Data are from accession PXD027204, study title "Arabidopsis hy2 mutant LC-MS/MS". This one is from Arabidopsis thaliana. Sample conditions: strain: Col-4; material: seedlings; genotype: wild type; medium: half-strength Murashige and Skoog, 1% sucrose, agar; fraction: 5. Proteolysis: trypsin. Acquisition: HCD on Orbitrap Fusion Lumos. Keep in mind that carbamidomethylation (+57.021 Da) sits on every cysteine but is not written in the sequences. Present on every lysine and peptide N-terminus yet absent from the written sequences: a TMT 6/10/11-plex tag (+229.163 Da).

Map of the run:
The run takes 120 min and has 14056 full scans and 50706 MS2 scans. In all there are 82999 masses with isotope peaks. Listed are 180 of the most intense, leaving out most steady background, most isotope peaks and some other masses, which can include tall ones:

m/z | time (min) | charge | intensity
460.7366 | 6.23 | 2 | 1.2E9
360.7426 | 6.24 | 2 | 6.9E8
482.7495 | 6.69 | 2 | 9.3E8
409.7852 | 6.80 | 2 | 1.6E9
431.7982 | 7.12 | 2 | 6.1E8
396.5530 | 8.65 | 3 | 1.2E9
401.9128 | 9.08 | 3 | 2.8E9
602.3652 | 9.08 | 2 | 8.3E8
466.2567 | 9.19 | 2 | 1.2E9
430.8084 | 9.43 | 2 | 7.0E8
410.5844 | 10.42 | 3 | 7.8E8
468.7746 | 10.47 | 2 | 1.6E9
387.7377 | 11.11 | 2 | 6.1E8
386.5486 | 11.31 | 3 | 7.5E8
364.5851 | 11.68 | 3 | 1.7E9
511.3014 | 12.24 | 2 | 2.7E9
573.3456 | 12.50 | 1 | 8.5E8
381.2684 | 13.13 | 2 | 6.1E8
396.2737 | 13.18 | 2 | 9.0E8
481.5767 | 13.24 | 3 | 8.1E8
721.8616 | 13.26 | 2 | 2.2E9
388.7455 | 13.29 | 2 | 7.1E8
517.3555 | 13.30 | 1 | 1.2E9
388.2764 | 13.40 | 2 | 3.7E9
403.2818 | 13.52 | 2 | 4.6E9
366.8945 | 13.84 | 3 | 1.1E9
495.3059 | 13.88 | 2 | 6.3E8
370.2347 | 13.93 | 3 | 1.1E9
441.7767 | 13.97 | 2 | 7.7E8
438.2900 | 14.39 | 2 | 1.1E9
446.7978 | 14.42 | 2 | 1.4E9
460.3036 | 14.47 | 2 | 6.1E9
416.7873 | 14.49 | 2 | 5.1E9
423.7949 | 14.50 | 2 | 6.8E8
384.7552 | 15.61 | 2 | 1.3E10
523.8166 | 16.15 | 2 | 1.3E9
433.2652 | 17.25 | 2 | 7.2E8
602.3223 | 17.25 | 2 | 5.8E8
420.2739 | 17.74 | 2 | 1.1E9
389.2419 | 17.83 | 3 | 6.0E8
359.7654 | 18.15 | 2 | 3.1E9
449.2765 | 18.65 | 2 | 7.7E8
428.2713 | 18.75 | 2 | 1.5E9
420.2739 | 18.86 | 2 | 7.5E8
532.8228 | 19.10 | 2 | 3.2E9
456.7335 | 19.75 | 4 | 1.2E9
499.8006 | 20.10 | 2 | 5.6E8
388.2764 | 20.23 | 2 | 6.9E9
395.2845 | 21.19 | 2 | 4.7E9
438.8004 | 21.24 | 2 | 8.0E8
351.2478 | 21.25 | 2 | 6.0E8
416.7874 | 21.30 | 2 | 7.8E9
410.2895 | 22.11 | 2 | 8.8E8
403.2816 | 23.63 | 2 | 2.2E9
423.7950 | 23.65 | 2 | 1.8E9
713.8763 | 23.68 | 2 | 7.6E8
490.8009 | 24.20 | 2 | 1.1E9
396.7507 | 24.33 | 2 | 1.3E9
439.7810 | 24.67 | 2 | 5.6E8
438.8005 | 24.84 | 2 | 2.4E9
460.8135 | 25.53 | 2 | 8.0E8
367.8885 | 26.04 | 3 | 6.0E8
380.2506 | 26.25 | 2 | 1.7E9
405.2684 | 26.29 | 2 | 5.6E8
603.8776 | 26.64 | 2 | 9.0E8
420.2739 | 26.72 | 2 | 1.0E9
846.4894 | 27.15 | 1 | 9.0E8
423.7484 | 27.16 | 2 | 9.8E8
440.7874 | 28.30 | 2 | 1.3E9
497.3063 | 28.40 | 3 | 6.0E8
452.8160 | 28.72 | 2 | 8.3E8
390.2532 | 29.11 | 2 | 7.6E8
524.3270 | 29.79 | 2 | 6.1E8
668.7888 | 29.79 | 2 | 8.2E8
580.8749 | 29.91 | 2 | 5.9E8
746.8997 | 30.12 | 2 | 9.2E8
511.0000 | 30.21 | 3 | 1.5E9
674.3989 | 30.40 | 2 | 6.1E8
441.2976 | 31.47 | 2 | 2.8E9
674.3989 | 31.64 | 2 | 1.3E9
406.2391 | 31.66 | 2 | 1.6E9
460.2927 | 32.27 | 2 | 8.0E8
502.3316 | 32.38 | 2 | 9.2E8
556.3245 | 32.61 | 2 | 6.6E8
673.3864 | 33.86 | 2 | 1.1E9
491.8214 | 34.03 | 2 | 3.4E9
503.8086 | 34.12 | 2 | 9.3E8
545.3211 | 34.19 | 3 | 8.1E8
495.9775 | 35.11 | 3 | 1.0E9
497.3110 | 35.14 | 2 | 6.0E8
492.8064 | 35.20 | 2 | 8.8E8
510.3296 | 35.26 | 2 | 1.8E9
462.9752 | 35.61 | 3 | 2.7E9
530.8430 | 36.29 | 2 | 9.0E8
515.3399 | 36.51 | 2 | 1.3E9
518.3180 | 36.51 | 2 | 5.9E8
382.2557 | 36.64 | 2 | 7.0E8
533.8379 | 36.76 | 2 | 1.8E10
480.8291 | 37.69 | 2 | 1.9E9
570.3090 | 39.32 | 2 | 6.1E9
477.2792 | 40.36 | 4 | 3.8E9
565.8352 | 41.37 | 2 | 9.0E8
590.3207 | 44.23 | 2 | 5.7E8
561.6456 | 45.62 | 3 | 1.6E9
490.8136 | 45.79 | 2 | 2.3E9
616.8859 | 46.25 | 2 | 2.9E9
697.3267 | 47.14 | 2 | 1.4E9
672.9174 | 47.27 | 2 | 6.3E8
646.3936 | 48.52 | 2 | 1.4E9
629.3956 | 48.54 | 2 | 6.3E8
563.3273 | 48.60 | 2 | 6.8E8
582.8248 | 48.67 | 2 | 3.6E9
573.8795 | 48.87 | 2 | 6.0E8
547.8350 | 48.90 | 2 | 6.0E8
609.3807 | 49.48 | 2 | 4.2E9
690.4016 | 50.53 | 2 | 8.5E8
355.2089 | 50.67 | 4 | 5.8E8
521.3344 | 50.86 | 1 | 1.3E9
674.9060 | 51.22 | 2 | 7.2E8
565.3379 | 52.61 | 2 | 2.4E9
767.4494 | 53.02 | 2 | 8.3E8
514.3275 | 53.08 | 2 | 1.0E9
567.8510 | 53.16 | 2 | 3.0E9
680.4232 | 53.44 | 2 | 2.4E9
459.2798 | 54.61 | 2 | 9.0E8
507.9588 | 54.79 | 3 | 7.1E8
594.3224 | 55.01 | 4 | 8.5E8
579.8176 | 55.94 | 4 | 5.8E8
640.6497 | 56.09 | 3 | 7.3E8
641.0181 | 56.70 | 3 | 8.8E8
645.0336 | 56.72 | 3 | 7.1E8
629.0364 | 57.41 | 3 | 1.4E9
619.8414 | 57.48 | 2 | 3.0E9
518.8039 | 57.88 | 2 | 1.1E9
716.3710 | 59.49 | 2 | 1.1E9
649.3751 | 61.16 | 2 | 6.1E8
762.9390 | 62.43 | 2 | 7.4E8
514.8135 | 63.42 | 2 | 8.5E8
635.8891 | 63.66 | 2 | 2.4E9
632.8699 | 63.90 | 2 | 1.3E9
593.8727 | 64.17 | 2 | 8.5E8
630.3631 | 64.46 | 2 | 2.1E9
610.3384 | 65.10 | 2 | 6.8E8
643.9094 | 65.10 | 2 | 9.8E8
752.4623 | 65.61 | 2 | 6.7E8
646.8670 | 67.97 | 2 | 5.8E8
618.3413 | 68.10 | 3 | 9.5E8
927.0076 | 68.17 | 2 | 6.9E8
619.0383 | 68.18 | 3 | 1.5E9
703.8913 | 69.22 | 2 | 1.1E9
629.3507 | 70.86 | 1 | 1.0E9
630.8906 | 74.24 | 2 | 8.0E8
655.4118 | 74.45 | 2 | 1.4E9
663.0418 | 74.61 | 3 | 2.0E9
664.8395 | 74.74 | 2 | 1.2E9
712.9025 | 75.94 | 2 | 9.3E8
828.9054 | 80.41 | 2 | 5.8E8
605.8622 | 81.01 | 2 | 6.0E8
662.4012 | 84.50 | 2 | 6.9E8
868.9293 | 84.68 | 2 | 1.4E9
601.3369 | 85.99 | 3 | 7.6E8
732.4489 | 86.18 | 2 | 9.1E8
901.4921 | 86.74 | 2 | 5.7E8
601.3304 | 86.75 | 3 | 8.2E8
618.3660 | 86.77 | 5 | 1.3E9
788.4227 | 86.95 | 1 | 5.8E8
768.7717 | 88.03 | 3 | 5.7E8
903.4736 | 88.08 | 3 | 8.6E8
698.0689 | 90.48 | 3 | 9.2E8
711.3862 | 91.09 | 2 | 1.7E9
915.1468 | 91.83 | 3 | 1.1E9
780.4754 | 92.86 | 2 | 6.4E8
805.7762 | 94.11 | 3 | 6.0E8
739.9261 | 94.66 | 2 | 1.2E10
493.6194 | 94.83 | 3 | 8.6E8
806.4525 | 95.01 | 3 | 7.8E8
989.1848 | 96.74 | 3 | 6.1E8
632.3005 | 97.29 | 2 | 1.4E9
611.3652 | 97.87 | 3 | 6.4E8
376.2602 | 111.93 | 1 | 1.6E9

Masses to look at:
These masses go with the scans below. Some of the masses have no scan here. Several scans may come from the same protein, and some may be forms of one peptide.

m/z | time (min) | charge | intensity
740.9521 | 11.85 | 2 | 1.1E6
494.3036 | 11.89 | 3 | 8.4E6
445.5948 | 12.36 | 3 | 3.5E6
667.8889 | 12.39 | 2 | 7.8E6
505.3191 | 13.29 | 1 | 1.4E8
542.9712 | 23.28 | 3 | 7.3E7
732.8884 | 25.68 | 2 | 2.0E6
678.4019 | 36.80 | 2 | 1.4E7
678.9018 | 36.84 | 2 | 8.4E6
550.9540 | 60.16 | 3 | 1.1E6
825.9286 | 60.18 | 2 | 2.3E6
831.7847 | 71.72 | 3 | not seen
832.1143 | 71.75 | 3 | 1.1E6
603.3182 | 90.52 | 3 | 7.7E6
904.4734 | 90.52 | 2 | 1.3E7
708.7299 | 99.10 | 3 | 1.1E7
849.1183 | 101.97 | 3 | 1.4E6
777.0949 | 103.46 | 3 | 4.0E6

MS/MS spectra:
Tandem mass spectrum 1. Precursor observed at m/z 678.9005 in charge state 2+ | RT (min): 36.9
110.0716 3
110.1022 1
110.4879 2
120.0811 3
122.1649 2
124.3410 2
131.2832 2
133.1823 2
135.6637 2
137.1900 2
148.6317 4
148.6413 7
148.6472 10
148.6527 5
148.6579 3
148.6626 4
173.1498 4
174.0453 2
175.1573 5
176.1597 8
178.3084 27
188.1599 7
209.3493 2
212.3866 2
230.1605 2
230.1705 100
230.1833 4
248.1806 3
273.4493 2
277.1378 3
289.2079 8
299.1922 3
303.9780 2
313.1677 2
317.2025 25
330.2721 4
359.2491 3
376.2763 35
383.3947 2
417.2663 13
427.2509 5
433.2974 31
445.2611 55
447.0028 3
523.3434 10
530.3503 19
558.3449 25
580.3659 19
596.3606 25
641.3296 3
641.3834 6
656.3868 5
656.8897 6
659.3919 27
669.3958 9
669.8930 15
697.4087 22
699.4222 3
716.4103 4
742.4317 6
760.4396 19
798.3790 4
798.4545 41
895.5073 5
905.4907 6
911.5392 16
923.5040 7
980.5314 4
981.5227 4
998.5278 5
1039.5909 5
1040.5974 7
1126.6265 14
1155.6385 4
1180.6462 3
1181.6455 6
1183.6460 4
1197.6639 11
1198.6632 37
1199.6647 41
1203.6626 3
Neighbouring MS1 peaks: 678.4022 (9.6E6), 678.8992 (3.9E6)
Peptide candidates:
#1 SQITTYGK as its M+1 isotope [0.99]
Protein: Nucleoporin-like protein (At5g20200, F4K465)
Fragment matches: 230.1705 whole tag; 289.2079 a1; 317.2025 b1; 359.2491 y1-NH3; 376.2763 y1; 417.2663 a2; 427.2509 b2-H2O; 433.2974 y2; 445.2611 b2; 530.3503 a3; 558.3449 b3; 596.3606 y3; 641.3834 b4-H2O; 659.3919 b4; 669.3958 precursor-H2O^2; 669.8930 precursor-NH3^2; 697.4087 y4; 742.4317 b5-H2O; 760.4396 b5; 798.4545 y5; 895.5073 a6; 905.4907 b6-H2O; 911.5392 y6; 923.5040 b6; 980.5314 b7; 1039.5909 y7; 1040.5974 y7 M+1

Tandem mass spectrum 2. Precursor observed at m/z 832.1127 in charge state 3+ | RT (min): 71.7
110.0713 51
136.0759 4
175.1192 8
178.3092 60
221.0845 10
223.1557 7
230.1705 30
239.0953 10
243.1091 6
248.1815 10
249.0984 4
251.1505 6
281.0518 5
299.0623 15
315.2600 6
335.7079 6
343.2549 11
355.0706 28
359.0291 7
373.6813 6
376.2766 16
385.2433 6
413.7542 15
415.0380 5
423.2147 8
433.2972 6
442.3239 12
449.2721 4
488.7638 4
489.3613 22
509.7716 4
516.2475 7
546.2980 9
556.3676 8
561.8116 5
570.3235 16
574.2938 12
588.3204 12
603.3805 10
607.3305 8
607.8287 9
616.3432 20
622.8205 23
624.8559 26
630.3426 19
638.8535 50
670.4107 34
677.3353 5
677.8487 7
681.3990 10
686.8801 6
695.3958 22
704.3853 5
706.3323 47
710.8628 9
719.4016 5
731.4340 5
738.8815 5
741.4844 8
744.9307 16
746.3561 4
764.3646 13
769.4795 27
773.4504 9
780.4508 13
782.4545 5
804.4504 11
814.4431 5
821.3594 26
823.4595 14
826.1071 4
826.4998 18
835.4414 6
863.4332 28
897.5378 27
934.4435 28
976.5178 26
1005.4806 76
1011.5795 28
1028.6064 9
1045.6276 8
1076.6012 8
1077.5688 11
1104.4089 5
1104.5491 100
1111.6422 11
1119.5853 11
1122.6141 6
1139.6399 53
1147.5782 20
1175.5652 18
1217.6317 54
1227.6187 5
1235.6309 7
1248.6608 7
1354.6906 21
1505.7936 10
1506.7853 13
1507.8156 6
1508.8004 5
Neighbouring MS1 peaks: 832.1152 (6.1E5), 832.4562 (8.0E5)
Peptide candidates:
#1 LVNNVGANQHLVALDCGSGIGR as its M+1 isotope [0.99]
Protein: Alpha N-terminal protein methyltransferase 1 (At5g44450, Q5PP70)
Fragment matches: 110.0713 imm(H); 175.1192 y1; 223.1557 HL-CO internal; 230.1705 whole tag; 243.1091 NQ internal; 251.1505 HL internal; 315.2600 a1; 343.2549 b1; 442.3239 b2; 546.2980 y6; 556.3676 b3; 630.3426 b10-NH3^2; 638.8535 b10^2; 670.4107 b4; 677.8487 y13^2; 686.8801 b11-NH3^2; 695.3958 b11^2; 706.3323 y7; 741.4844 a5; 744.9307 b12^2; 769.4795 b5; 780.4508 b13^2; 821.3594 y8; 826.1071 precursor-NH3^3; 826.4998 b6; 897.5378 b7; 934.4435 y9; 1005.4806 y10; 1011.5795 b8; 1104.5491 y11; 1111.6422 a9; 1122.6141 b9-NH3; 1139.6399 b9; 1217.6317 y12; 1354.6906 y13

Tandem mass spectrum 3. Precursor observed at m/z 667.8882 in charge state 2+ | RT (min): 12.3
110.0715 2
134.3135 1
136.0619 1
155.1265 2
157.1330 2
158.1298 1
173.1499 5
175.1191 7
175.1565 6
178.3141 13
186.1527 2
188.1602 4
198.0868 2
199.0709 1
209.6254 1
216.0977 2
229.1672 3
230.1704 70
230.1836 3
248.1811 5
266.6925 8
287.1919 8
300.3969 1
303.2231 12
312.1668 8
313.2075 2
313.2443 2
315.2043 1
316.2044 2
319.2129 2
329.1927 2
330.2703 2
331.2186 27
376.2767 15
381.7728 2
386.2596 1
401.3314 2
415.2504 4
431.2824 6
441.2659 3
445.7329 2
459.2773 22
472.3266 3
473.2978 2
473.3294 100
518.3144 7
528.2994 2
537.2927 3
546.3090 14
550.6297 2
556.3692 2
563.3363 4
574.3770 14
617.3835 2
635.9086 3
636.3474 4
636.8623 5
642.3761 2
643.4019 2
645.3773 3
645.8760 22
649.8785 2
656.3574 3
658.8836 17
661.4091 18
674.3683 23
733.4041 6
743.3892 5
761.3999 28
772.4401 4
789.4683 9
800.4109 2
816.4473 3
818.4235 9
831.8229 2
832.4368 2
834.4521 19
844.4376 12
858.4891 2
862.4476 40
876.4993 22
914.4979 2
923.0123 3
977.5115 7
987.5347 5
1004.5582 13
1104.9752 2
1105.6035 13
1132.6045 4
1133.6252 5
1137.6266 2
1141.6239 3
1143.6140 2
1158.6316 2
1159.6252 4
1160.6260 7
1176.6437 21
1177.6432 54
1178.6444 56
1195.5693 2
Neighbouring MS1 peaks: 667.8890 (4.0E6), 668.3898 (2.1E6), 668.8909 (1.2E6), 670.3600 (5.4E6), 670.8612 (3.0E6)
Peptide candidates:
#1 TQSQSTPK [0.99]
Protein: Nucleoporin-like protein (At5g20200, F4K465)
Fragment matches: 198.0868 QS-H2O internal; 216.0977 QS internal; 230.1704 whole tag; 303.2231 a1; 331.2186 b1; 376.2767 y1; 431.2824 a2; 441.2659 b2-H2O; 459.2773 b2; 473.3294 y2; 518.3144 a3; 528.2994 b3-H2O; 546.3090 b3; 556.3692 y3-H2O; 574.3770 y3; 643.4019 y4-H2O; 656.3574 b4-H2O; 658.8836 precursor-H2O^2; 661.4091 y4; 674.3683 b4; 733.4041 a5; 743.3892 b5-H2O; 761.3999 b5; 772.4401 y5-NH3; 789.4683 y5; 834.4521 a6; 844.4376 b6-H2O; 858.4891 y6-H2O; 862.4476 b6; 876.4993 y6; 987.5347 y7-NH3; 1004.5582 y7

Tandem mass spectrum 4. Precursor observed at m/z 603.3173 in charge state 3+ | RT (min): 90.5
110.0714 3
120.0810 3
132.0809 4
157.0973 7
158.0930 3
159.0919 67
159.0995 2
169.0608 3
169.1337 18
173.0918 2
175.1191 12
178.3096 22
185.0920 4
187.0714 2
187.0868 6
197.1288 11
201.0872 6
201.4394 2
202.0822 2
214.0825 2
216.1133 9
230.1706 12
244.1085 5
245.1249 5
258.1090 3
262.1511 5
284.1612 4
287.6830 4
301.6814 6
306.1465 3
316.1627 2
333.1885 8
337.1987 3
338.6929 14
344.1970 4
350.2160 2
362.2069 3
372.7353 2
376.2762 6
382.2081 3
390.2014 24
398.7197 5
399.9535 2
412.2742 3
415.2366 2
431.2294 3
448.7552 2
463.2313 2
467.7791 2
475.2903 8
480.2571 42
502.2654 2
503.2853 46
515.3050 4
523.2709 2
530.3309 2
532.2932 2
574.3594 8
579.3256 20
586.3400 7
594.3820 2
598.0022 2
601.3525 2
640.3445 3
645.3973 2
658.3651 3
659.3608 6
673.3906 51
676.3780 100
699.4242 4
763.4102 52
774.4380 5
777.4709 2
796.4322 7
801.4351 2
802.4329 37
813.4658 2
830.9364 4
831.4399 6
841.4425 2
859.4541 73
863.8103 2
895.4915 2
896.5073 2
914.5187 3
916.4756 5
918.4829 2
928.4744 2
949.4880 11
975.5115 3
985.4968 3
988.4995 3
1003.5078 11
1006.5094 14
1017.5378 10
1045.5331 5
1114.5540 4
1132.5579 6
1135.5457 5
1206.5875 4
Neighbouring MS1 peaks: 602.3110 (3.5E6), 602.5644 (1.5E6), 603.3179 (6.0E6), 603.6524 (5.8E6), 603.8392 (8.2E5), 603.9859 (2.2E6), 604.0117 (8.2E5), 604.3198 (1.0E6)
Peptide candidates:
#1 CLVAEGWSPVFASR [0.99]
Protein: V-type proton ATPase subunit a3 (VHA-a3, Q8W4S4)
Fragment matches: 120.0810 imm(F); 157.0973 SP-CO internal; 158.0930 y1-NH3; 159.0919 imm(W); 169.0608 EG-H2O internal; 169.1337 PV-CO internal; 173.0918 AE-CO internal; 175.1191 y1; 185.0920 SP internal; 187.0714 EG internal; 197.1288 PV internal; 201.0872 AE internal; 216.1133 GW-CO internal; 230.1706 whole tag; 244.1085 GW internal; 245.1249 y2-NH3; 258.1090 AEG internal; 262.1511 y2; 284.1612 SPV internal; 306.1465 FAS internal; 316.1627 y3-NH3; 333.1885 y3; 338.6929 y6^2; 344.1970 PVF internal; 362.2069 a1; 382.2081 y7^2; 390.2014 b1; 415.2366 PVFA internal; 431.2294 SPVF internal; 463.2313 y4-NH3; 475.2903 a2; 480.2571 y4; 502.2654 PVFAS internal; 503.2853 b2; 574.3594 a3; 579.3256 y5; 645.3973 a4; 658.3651 y6-H2O; 673.3906 b4; 676.3780 y6; 763.4102 y7; 774.4380 a5; 802.4329 b5; 841.4425 b6-H2O; 859.4541 b6; 949.4880 y8; 988.4995 y9-H2O; 1006.5094 y9; 1017.5378 a7; 1045.5331 b7; 1114.5540 b8-H2O; 1132.5579 b8; 1135.5457 y10; 1206.5875 y11

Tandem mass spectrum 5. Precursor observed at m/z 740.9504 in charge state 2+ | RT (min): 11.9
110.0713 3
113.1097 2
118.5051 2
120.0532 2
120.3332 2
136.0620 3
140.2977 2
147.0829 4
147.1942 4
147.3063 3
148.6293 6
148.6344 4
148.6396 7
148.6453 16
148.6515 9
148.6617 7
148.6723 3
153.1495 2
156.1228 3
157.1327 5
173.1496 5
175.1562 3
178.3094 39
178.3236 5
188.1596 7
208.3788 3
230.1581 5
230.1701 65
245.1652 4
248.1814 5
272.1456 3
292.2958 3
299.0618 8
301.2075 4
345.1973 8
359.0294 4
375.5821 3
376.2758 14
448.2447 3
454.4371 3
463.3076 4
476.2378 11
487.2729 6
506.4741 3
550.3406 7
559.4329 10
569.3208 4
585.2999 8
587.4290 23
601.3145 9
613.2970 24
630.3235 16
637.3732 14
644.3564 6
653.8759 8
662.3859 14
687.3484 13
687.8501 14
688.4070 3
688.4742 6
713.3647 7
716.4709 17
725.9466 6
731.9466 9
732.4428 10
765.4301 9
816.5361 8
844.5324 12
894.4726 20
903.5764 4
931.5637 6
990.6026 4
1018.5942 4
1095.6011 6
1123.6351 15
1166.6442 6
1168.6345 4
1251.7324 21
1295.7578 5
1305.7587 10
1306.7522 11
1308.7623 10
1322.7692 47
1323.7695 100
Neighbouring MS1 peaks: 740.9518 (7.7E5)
Peptide candidates:
#1 KEQSSSK [0.99]
Protein: TOM1-like protein 1 (TOL1, Q9LFL3)
Fragment matches: 230.1701 whole tag; 376.2758 y1; 463.3076 y2; 550.3406 y3; 559.4329 a1; 587.4290 b1; 637.3732 y4; 688.4742 a2; 716.4709 b2; 731.9466 precursor-H2O^2; 732.4428 precursor-NH3^2; 765.4301 y5; 816.5361 a3; 844.5324 b3; 894.4726 y6; 931.5637 b4; 990.6026 a5; 1018.5942 b5

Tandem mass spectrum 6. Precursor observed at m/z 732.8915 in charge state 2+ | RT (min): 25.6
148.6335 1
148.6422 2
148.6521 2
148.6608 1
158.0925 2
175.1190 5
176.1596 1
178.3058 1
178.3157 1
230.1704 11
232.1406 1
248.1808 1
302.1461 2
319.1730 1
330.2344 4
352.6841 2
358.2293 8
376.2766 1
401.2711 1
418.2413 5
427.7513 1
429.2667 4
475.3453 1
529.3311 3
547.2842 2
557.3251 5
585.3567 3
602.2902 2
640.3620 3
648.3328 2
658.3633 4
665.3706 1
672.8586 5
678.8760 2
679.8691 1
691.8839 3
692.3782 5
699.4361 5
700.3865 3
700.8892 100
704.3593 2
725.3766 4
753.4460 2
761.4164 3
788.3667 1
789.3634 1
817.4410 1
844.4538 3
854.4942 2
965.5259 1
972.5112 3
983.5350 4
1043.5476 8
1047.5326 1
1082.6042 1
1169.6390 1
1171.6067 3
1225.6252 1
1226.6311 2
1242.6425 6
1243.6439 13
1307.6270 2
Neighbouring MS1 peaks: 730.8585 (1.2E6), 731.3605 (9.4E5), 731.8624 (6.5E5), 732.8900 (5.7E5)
Peptide candidates:
#1 QAQM(+15.99)ITEVSGR [0.99]
Protein: V-type proton ATPase subunit a3 (VHA-a3, Q8W4S4)
Fragment matches: 158.0925 y1-NH3; 175.1190 y1; 230.1704 whole tag; 232.1406 y2; 302.1461 y3-NH3; 319.1730 y3; 330.2344 a1; 358.2293 b1; 401.2711 a2; 418.2413 y4; 429.2667 b2; 529.3311 a3; 547.2842 y5; 557.3251 b3; 640.3620 b4-CH4SO; 648.3328 y6; 700.8892 precursor-CH4SO^2; 704.3593 b4; 753.4460 b5-CH4SO; 761.4164 y7; 817.4410 b5; 844.4538 y8-CH4SO; 854.4942 b6-CH4SO; 972.5112 y9-CH4SO; 983.5350 b7-CH4SO; 1043.5476 y10-CH4SO; 1047.5326 b7; 1082.6042 b8-CH4SO; 1169.6390 b9-CH4SO

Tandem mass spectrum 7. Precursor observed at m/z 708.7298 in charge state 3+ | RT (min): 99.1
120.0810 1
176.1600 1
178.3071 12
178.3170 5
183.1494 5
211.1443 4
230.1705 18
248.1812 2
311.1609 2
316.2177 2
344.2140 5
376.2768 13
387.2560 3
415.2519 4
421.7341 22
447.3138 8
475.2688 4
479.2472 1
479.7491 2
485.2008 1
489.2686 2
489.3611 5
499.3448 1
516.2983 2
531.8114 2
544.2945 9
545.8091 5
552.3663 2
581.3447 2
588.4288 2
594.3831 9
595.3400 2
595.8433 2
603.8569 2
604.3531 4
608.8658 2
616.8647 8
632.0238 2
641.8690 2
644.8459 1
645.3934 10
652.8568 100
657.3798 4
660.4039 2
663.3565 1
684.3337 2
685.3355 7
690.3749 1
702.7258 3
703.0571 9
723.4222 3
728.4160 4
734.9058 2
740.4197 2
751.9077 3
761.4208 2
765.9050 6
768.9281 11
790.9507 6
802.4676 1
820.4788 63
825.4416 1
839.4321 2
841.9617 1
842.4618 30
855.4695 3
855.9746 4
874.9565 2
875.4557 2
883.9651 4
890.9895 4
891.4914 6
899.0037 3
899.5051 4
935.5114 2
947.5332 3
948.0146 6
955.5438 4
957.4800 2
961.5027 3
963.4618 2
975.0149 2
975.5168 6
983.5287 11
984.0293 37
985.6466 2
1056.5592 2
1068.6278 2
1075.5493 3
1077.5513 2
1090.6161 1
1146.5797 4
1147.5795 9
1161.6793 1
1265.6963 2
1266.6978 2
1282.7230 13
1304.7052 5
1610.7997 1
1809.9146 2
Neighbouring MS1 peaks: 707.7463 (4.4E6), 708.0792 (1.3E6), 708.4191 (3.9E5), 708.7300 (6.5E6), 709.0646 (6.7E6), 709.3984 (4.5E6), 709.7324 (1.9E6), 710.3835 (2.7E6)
Peptide candidates: unidentified

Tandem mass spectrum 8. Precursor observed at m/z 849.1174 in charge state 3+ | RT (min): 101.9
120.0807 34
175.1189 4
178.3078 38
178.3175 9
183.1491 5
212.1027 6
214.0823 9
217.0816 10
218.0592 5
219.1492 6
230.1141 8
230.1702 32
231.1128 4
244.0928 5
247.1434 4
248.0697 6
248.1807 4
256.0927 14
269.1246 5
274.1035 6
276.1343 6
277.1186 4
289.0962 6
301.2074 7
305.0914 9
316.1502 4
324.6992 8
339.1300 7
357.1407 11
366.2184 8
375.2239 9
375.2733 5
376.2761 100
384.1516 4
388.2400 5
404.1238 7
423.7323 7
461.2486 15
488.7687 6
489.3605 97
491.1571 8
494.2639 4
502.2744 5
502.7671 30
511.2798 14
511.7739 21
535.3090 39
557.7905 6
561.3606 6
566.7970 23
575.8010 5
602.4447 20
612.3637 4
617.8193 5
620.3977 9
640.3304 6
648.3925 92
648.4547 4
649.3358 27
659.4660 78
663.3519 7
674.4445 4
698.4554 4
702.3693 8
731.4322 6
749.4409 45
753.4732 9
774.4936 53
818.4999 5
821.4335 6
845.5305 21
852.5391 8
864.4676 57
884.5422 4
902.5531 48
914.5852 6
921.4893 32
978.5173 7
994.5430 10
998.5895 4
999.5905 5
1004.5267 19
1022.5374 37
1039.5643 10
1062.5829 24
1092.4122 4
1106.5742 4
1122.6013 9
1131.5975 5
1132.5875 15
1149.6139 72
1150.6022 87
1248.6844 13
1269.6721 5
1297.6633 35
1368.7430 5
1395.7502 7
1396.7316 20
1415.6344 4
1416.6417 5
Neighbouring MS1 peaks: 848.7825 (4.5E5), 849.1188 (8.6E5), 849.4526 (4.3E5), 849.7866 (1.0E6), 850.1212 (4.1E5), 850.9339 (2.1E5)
Peptide candidates:
#1 ASFITDGTQFVSCGADGLLK [0.99]
Protein: Protein TORMOZ EMBRYO DEFECTIVE (TOZ, Q9LFE2)
Fragment matches: 120.0807 imm(F); 212.1027 TQ-H2O internal; 217.0816 TD internal; 218.0592 CG internal; 219.1492 FV-CO internal; 230.1141 TQ internal; 230.1702 whole tag; 244.0928 GAD internal; 247.1434 FV internal; 248.0697 SC internal; 256.0927 TDG-H2O internal; 274.1035 TDG internal; 276.1343 QF internal; 289.0962 CGA internal; 301.2074 b1; 305.0914 SCG internal; 376.2761 y1; 388.2400 b2; 404.1238 CGAD internal; 489.3605 y2; 535.3090 b3; 566.7970 y9-NH3^2; 602.4447 y3; 620.3977 a4; 648.3925 b4; 659.4660 y4; 731.4322 b5-H2O; 749.4409 b5; 774.4936 y5; 845.5305 y6; 864.4676 b6; 884.5422 y7-H2O; 902.5531 y7; 921.4893 b7; 994.5430 a8; 1004.5267 b8-H2O; 1022.5374 b8; 1062.5829 y8; 1122.6013 a9; 1131.5975 y9-H2O; 1132.5875 b9-H2O; 1149.6139 y9; 1150.6022 b9; 1248.6844 y10; 1269.6721 a10; 1297.6633 b10; 1368.7430 a11; 1395.7502 y11; 1396.7316 b11

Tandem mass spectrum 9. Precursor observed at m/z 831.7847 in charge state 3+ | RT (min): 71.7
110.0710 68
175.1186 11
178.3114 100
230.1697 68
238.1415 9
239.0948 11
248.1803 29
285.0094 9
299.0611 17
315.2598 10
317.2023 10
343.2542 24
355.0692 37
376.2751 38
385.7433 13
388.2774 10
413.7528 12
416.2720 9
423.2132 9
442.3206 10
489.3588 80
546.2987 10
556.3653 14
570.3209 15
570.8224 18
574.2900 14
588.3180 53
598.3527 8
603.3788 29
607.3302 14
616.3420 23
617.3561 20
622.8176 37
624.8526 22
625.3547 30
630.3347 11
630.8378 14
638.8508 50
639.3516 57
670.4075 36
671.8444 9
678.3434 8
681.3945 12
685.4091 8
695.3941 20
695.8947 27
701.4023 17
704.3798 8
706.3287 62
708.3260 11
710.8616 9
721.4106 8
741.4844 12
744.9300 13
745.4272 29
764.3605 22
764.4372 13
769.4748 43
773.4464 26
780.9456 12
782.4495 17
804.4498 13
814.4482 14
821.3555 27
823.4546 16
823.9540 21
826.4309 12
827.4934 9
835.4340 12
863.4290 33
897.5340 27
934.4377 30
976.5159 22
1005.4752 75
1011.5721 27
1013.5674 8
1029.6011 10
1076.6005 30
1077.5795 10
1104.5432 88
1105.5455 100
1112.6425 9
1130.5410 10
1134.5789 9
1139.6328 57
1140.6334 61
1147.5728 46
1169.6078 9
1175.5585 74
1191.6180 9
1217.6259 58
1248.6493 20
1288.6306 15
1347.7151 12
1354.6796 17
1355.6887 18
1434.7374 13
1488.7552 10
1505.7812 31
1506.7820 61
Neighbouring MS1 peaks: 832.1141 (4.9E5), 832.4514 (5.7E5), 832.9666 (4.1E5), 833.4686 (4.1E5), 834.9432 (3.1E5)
Peptide candidates:
#1 LVNNVGANQHLVALDCGSGIGR [0.90]
Protein: Alpha N-terminal protein methyltransferase 1 (At5g44450, Q5PP70)
Fragment matches: 110.0710 imm(H); 175.1186 y1; 230.1697 whole tag; 315.2598 a1; 343.2542 b1; 442.3206 b2; 546.2987 y6; 556.3653 b3; 630.3347 b10-NH3^2; 630.8378 b10-NH3^2 M+1; 638.8508 b10^2; 639.3516 b10^2 M+1; 670.4075 b4; 695.3941 b11^2; 695.8947 b11^2 M+1; 706.3287 y7; 741.4844 a5; 744.9300 b12^2; 769.4748 b5; 821.3555 y8; 897.5340 b7; 934.4377 y9; 1005.4752 y10; 1011.5721 b8; 1104.5432 y11; 1105.5455 y11 M+1; 1139.6328 b9; 1140.6334 b9 M+1; 1217.6259 y12; 1354.6796 y13; 1355.6887 y13 M+1

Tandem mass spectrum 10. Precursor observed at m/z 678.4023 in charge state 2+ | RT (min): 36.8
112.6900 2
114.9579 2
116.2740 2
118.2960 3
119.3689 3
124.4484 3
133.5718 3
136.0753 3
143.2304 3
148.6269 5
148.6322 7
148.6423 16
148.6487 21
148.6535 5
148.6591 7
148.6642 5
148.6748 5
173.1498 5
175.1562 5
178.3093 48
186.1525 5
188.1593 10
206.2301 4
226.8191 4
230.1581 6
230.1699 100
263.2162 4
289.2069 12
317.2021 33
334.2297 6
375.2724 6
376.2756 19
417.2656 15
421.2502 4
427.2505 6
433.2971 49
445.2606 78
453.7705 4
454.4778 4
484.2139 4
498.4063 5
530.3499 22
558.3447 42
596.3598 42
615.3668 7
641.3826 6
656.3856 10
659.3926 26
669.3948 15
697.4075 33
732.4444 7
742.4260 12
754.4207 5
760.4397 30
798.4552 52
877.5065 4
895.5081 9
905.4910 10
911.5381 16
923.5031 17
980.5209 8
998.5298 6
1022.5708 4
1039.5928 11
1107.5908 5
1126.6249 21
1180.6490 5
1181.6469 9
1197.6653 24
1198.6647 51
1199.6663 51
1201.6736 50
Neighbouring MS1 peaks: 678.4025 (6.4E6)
Peptide candidates:
#1 SQITTYGK [0.99]
Protein: Nucleoporin-like protein (At5g20200, F4K465)
Fragment matches: 136.0753 imm(Y); 230.1699 whole tag; 289.2069 a1; 317.2021 b1; 376.2756 y1; 417.2656 a2; 427.2505 b2-H2O; 433.2971 y2; 445.2606 b2; 530.3499 a3; 558.3447 b3; 596.3598 y3; 641.3826 b4-H2O; 659.3926 b4; 669.3948 precursor-H2O^2; 697.4075 y4; 732.4444 a5; 742.4260 b5-H2O; 760.4397 b5; 798.4552 y5; 895.5081 a6; 905.4910 b6-H2O; 911.5381 y6; 923.5031 b6; 980.5209 b7; 1022.5708 y7-NH3; 1039.5928 y7

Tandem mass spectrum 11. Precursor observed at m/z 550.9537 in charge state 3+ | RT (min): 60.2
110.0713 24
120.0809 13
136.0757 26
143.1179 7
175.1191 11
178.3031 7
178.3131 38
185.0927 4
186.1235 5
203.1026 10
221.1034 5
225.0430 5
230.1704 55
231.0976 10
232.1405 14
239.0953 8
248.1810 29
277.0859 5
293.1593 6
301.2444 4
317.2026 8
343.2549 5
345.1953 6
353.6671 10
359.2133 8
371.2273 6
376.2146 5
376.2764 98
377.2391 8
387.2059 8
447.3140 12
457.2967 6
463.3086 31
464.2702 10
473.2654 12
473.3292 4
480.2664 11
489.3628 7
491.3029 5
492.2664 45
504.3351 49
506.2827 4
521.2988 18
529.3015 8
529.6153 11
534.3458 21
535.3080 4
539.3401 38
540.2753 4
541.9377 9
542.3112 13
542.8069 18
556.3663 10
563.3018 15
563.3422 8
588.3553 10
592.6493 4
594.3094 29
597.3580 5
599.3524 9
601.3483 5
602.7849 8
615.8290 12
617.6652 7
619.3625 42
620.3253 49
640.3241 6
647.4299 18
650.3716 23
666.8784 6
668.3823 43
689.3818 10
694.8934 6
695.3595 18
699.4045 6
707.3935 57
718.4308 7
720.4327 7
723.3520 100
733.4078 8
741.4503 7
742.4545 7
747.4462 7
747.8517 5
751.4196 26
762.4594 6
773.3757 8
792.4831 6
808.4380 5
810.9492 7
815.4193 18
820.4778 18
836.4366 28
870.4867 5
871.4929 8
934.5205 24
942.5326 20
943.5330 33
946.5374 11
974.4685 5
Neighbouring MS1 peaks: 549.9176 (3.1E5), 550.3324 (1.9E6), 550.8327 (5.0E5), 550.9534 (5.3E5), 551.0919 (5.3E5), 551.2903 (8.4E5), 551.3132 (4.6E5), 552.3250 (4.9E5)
Peptide candidates:
#1 SYNELM(+15.99)EYK [0.99]
Protein: V-type proton ATPase subunit a3 (VHA-a3, Q8W4S4)
Fragment matches: 136.0757 imm(Y); 230.1704 whole tag; 317.2026 b1; 376.2764 y1; 480.2664 b2; 539.3401 y2; 594.3094 b3; 650.3716 y3-H2O; 668.3823 y3; 695.3595 a4; 723.3520 b4; 751.4196 y4-CH4SO; 808.4380 a5; 815.4193 y4; 836.4366 b5

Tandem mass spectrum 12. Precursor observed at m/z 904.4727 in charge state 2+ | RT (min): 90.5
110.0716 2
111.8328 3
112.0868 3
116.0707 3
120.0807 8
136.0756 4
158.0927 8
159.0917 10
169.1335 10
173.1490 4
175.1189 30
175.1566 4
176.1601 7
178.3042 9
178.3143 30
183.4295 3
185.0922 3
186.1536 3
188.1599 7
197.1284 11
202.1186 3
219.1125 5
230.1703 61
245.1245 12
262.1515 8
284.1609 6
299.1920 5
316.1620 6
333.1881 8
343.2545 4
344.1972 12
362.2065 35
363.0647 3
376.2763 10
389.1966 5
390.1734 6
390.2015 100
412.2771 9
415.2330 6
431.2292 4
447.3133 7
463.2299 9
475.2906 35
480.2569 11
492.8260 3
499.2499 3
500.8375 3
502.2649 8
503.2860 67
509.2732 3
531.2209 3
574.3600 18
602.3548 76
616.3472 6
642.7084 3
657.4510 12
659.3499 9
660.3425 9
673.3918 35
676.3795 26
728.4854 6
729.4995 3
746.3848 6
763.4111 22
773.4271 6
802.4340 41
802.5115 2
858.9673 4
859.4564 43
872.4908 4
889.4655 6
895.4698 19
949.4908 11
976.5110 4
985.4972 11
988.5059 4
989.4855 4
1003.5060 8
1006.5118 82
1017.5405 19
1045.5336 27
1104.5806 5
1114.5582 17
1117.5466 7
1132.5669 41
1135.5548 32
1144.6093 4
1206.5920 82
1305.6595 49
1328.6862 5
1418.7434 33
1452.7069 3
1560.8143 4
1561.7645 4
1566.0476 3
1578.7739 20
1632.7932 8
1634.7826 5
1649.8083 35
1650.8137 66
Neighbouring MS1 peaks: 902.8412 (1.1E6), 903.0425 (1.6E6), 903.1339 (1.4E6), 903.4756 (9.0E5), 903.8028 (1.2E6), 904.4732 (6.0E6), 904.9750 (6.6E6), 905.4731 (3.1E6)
Same neutral mass as scan 4, in a different charge state and at about the same time. Recurring here: scan 4's y3, y4, y6, y7, y8, y9, y10 and y11.
Peptide candidates:
#1 CLVAEGWSPVFASR [0.99]
Protein: V-type proton ATPase subunit a3 (VHA-a3, Q8W4S4)
Fragment matches: 112.0868 imm(R-NH3); 120.0807 imm(F); 158.0927 y1-NH3; 159.0917 imm(W); 169.1335 PV-CO internal; 175.1189 y1; 185.0922 SP internal; 197.1284 PV internal; 219.1125 FA internal; 230.1703 whole tag; 245.1245 y2-NH3; 262.1515 y2; 284.1609 SPV internal; 316.1620 y3-NH3; 333.1881 y3; 344.1972 PVF internal; 362.2065 a1; 390.2015 b1; 415.2330 PVFA internal; 431.2292 SPVF internal; 463.2299 y4-NH3; 475.2906 a2; 480.2569 y4; 502.2649 PVFAS internal; 503.2860 b2; 574.3600 a3; 602.3548 b3; 659.3499 y6-NH3; 673.3918 b4; 676.3795 y6; 746.3848 y7-NH3; 763.4111 y7; 802.4340 b5; 859.4564 b6; 895.4698 precursor-H2O^2; 949.4908 y8; 988.5059 y9-H2O; 989.4855 y9-NH3; 1006.5118 y9; 1017.5405 a7; 1045.5336 b7; 1114.5582 b8-H2O; 1117.5466 y10-H2O; 1132.5669 b8; 1135.5548 y10; 1206.5920 y11; 1305.6595 y12; 1328.6862 b10; 1418.7434 y13

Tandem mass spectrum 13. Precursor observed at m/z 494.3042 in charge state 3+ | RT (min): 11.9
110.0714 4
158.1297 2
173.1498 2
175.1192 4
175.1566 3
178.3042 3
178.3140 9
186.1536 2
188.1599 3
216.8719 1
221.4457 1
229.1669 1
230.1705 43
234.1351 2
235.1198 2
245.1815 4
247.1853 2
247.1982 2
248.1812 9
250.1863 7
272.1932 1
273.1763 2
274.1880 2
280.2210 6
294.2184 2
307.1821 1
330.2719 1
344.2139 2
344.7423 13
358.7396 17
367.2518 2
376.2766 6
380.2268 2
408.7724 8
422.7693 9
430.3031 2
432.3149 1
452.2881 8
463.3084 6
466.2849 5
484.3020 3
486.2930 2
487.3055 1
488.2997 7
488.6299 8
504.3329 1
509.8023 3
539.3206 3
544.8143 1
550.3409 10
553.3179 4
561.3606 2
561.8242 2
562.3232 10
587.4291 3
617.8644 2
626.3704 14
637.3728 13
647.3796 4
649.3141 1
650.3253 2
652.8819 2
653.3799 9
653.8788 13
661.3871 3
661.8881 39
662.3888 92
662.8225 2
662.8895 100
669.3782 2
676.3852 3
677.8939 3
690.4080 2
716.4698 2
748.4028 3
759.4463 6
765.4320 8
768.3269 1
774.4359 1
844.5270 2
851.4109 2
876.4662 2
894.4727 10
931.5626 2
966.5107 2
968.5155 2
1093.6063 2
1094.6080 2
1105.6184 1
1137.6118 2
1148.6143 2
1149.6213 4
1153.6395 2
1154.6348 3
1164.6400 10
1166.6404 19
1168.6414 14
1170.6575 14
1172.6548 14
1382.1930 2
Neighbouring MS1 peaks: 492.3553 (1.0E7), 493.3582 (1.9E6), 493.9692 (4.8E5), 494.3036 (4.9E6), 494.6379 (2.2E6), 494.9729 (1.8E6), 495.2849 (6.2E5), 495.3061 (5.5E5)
Same neutral mass as scan 5, at another charge and at about the same time. Recurring here: that scan's b3, b4, y1, y2, y3, y4, y5 and y6.
Peptide candidates:
#1 KEQSSSK [0.99]
Protein: TOM1-like protein 1 (TOL1, Q9LFL3)
Fragment matches: 230.1705 whole tag; 294.2184 b1^2; 358.7396 b2^2; 376.2766 y1; 422.7693 b3^2; 463.3084 y2; 466.2849 b4^2; 488.2997 precursor-H2O^3; 488.6299 precursor-NH3^3; 509.8023 b5^2; 550.3409 y3; 553.3179 b6^2; 587.4291 b1; 637.3728 y4; 716.4698 b2; 748.4028 y5-NH3; 765.4320 y5; 844.5270 b3; 876.4662 y6-H2O; 894.4727 y6; 931.5626 b4; 1105.6184 b6

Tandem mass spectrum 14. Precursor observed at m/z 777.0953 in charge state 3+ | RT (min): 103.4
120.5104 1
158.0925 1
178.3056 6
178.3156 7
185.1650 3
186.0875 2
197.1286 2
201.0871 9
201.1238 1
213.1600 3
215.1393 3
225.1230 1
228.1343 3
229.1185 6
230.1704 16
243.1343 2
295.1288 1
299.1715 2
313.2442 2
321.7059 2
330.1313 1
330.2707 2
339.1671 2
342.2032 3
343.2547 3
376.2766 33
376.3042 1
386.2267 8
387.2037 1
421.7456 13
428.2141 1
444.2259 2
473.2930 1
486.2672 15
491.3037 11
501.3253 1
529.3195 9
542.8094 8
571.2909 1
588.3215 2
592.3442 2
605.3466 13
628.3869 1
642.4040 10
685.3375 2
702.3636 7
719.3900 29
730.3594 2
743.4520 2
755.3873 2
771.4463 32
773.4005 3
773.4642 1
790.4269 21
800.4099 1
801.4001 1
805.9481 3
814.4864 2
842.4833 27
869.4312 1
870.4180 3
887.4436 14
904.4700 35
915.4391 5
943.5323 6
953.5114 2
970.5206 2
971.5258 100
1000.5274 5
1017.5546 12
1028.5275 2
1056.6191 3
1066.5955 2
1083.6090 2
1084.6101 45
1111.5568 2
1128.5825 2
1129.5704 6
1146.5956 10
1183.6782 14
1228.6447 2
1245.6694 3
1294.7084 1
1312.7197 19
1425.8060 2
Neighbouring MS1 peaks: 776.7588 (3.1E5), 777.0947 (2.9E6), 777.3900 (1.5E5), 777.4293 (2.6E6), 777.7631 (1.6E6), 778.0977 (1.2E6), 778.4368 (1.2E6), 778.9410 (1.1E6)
Peptide candidates:
#1 LGELEAELVEINANNDK [0.99]
Protein: V-type proton ATPase subunit a3 (VHA-a3, Q8W4S4)
Fragment matches: 158.0925 NA-CO internal; 185.1650 LV-CO internal; 186.0875 NA internal; 201.0871 EA internal; 201.1238 VE-CO internal; 213.1600 LV internal; 215.1393 EL-CO internal; 225.1230 EL-H2O internal; 228.1343 IN internal; 229.1185 VE internal; 230.1704 whole tag; 243.1343 EL internal; 299.1715 INA internal; 330.1313 EAE internal; 342.2032 ELV internal; 343.2547 b1; 376.2766 y1; 387.2037 y5-NH3^2; 428.2141 EINA internal; 444.2259 y6-NH3^2; 473.2930 y2-H2O; 491.3037 y2; 501.3253 a3; 529.3195 b3; 588.3215 y3-NH3; 605.3466 y3; 642.4040 b4; 702.3636 y4-NH3; 719.3900 y4; 743.4520 a5; 771.4463 b5; 773.4005 y5-NH3; 790.4269 y5; 814.4864 a6; 842.4833 b6; 887.4436 y6-NH3; 904.4700 y6; 943.5323 a7; 953.5114 b7-H2O; 971.5258 b7; 1000.5274 y7-NH3; 1017.5546 y7; 1056.6191 a8; 1066.5955 b8-H2O; 1084.6101 b8; 1128.5825 y8-H2O; 1129.5704 y8-NH3; 1146.5956 y8; 1183.6782 b9; 1228.6447 y9-NH3; 1245.6694 y9; 1294.7084 b10-H2O; 1312.7197 b10; 1425.8060 b11

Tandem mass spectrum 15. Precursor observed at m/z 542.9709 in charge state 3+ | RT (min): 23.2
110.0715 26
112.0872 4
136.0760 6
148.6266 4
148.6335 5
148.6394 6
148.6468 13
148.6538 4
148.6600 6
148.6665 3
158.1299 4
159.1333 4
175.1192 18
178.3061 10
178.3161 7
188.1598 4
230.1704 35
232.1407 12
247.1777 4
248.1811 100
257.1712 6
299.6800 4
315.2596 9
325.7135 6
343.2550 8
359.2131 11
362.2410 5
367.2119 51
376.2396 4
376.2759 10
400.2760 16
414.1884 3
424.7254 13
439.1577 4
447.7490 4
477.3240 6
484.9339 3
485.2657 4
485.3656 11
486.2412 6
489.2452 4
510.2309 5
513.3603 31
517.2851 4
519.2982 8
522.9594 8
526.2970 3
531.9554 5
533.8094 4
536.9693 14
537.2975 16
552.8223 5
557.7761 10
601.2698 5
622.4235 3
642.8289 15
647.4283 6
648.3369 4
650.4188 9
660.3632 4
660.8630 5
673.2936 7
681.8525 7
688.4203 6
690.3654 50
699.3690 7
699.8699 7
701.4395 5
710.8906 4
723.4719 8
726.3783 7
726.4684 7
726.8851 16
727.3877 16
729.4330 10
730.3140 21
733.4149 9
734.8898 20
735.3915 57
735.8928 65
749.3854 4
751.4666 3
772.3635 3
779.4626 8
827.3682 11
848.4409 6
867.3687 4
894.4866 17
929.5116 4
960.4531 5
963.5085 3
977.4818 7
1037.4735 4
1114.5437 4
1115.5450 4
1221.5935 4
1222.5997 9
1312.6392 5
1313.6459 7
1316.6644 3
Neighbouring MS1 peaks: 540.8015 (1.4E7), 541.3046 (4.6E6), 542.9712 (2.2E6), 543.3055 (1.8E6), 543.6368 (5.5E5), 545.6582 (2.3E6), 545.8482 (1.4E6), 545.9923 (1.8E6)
Peptide candidates: no confident match

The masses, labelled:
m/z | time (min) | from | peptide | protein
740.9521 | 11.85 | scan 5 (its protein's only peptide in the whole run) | KEQSSSK | TOL1 (rests on one peptide)
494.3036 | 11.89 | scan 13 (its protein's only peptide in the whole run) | KEQSSSK | TOL1 (rests on one peptide)
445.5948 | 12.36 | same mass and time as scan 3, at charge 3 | TQSQSTPK | Nucleoporin-like protein (F4K465)
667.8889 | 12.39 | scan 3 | TQSQSTPK | Nucleoporin-like protein (F4K465)
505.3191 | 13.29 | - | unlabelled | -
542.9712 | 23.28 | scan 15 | unlabelled | -
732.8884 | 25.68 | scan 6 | QAQM(+15.99)ITEVSGR | VHA-a3
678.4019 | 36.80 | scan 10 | SQITTYGK | Nucleoporin-like protein (F4K465)
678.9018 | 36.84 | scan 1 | SQITTYGK as its M+1 isotope | Nucleoporin-like protein (F4K465)
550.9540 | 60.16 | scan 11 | SYNELM(+15.99)EYK | VHA-a3
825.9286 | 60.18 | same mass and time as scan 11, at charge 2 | SYNELM(+15.99)EYK | VHA-a3
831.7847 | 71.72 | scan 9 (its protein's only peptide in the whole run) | LVNNVGANQHLVALDCGSGIGR | At5g44450 (rests on one peptide)
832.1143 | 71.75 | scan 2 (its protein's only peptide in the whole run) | LVNNVGANQHLVALDCGSGIGR as its M+1 isotope | At5g44450 (rests on one peptide)
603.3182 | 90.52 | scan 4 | CLVAEGWSPVFASR | VHA-a3
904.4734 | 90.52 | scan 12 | CLVAEGWSPVFASR | VHA-a3
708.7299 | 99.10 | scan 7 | unlabelled | -
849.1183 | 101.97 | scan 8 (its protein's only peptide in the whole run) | ASFITDGTQFVSCGADGLLK | TOZ (rests on one peptide)
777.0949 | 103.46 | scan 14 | LGELEAELVEINANNDK | VHA-a3

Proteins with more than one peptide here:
- Scans 1, 3 and 10: 2 peptides of Nucleoporin-like protein (At5g20200, F4K465). These scans cover residues 435-442 and 471-478 of its 762 residues.
- Scans 4, 6, 11, 12 and 14: 4 peptides of V-type proton ATPase subunit a3 (VHA-a3, Q8W4S4). These scans cover residues 110-126, 130-138, 277-287 and 341-354 of its 821 residues.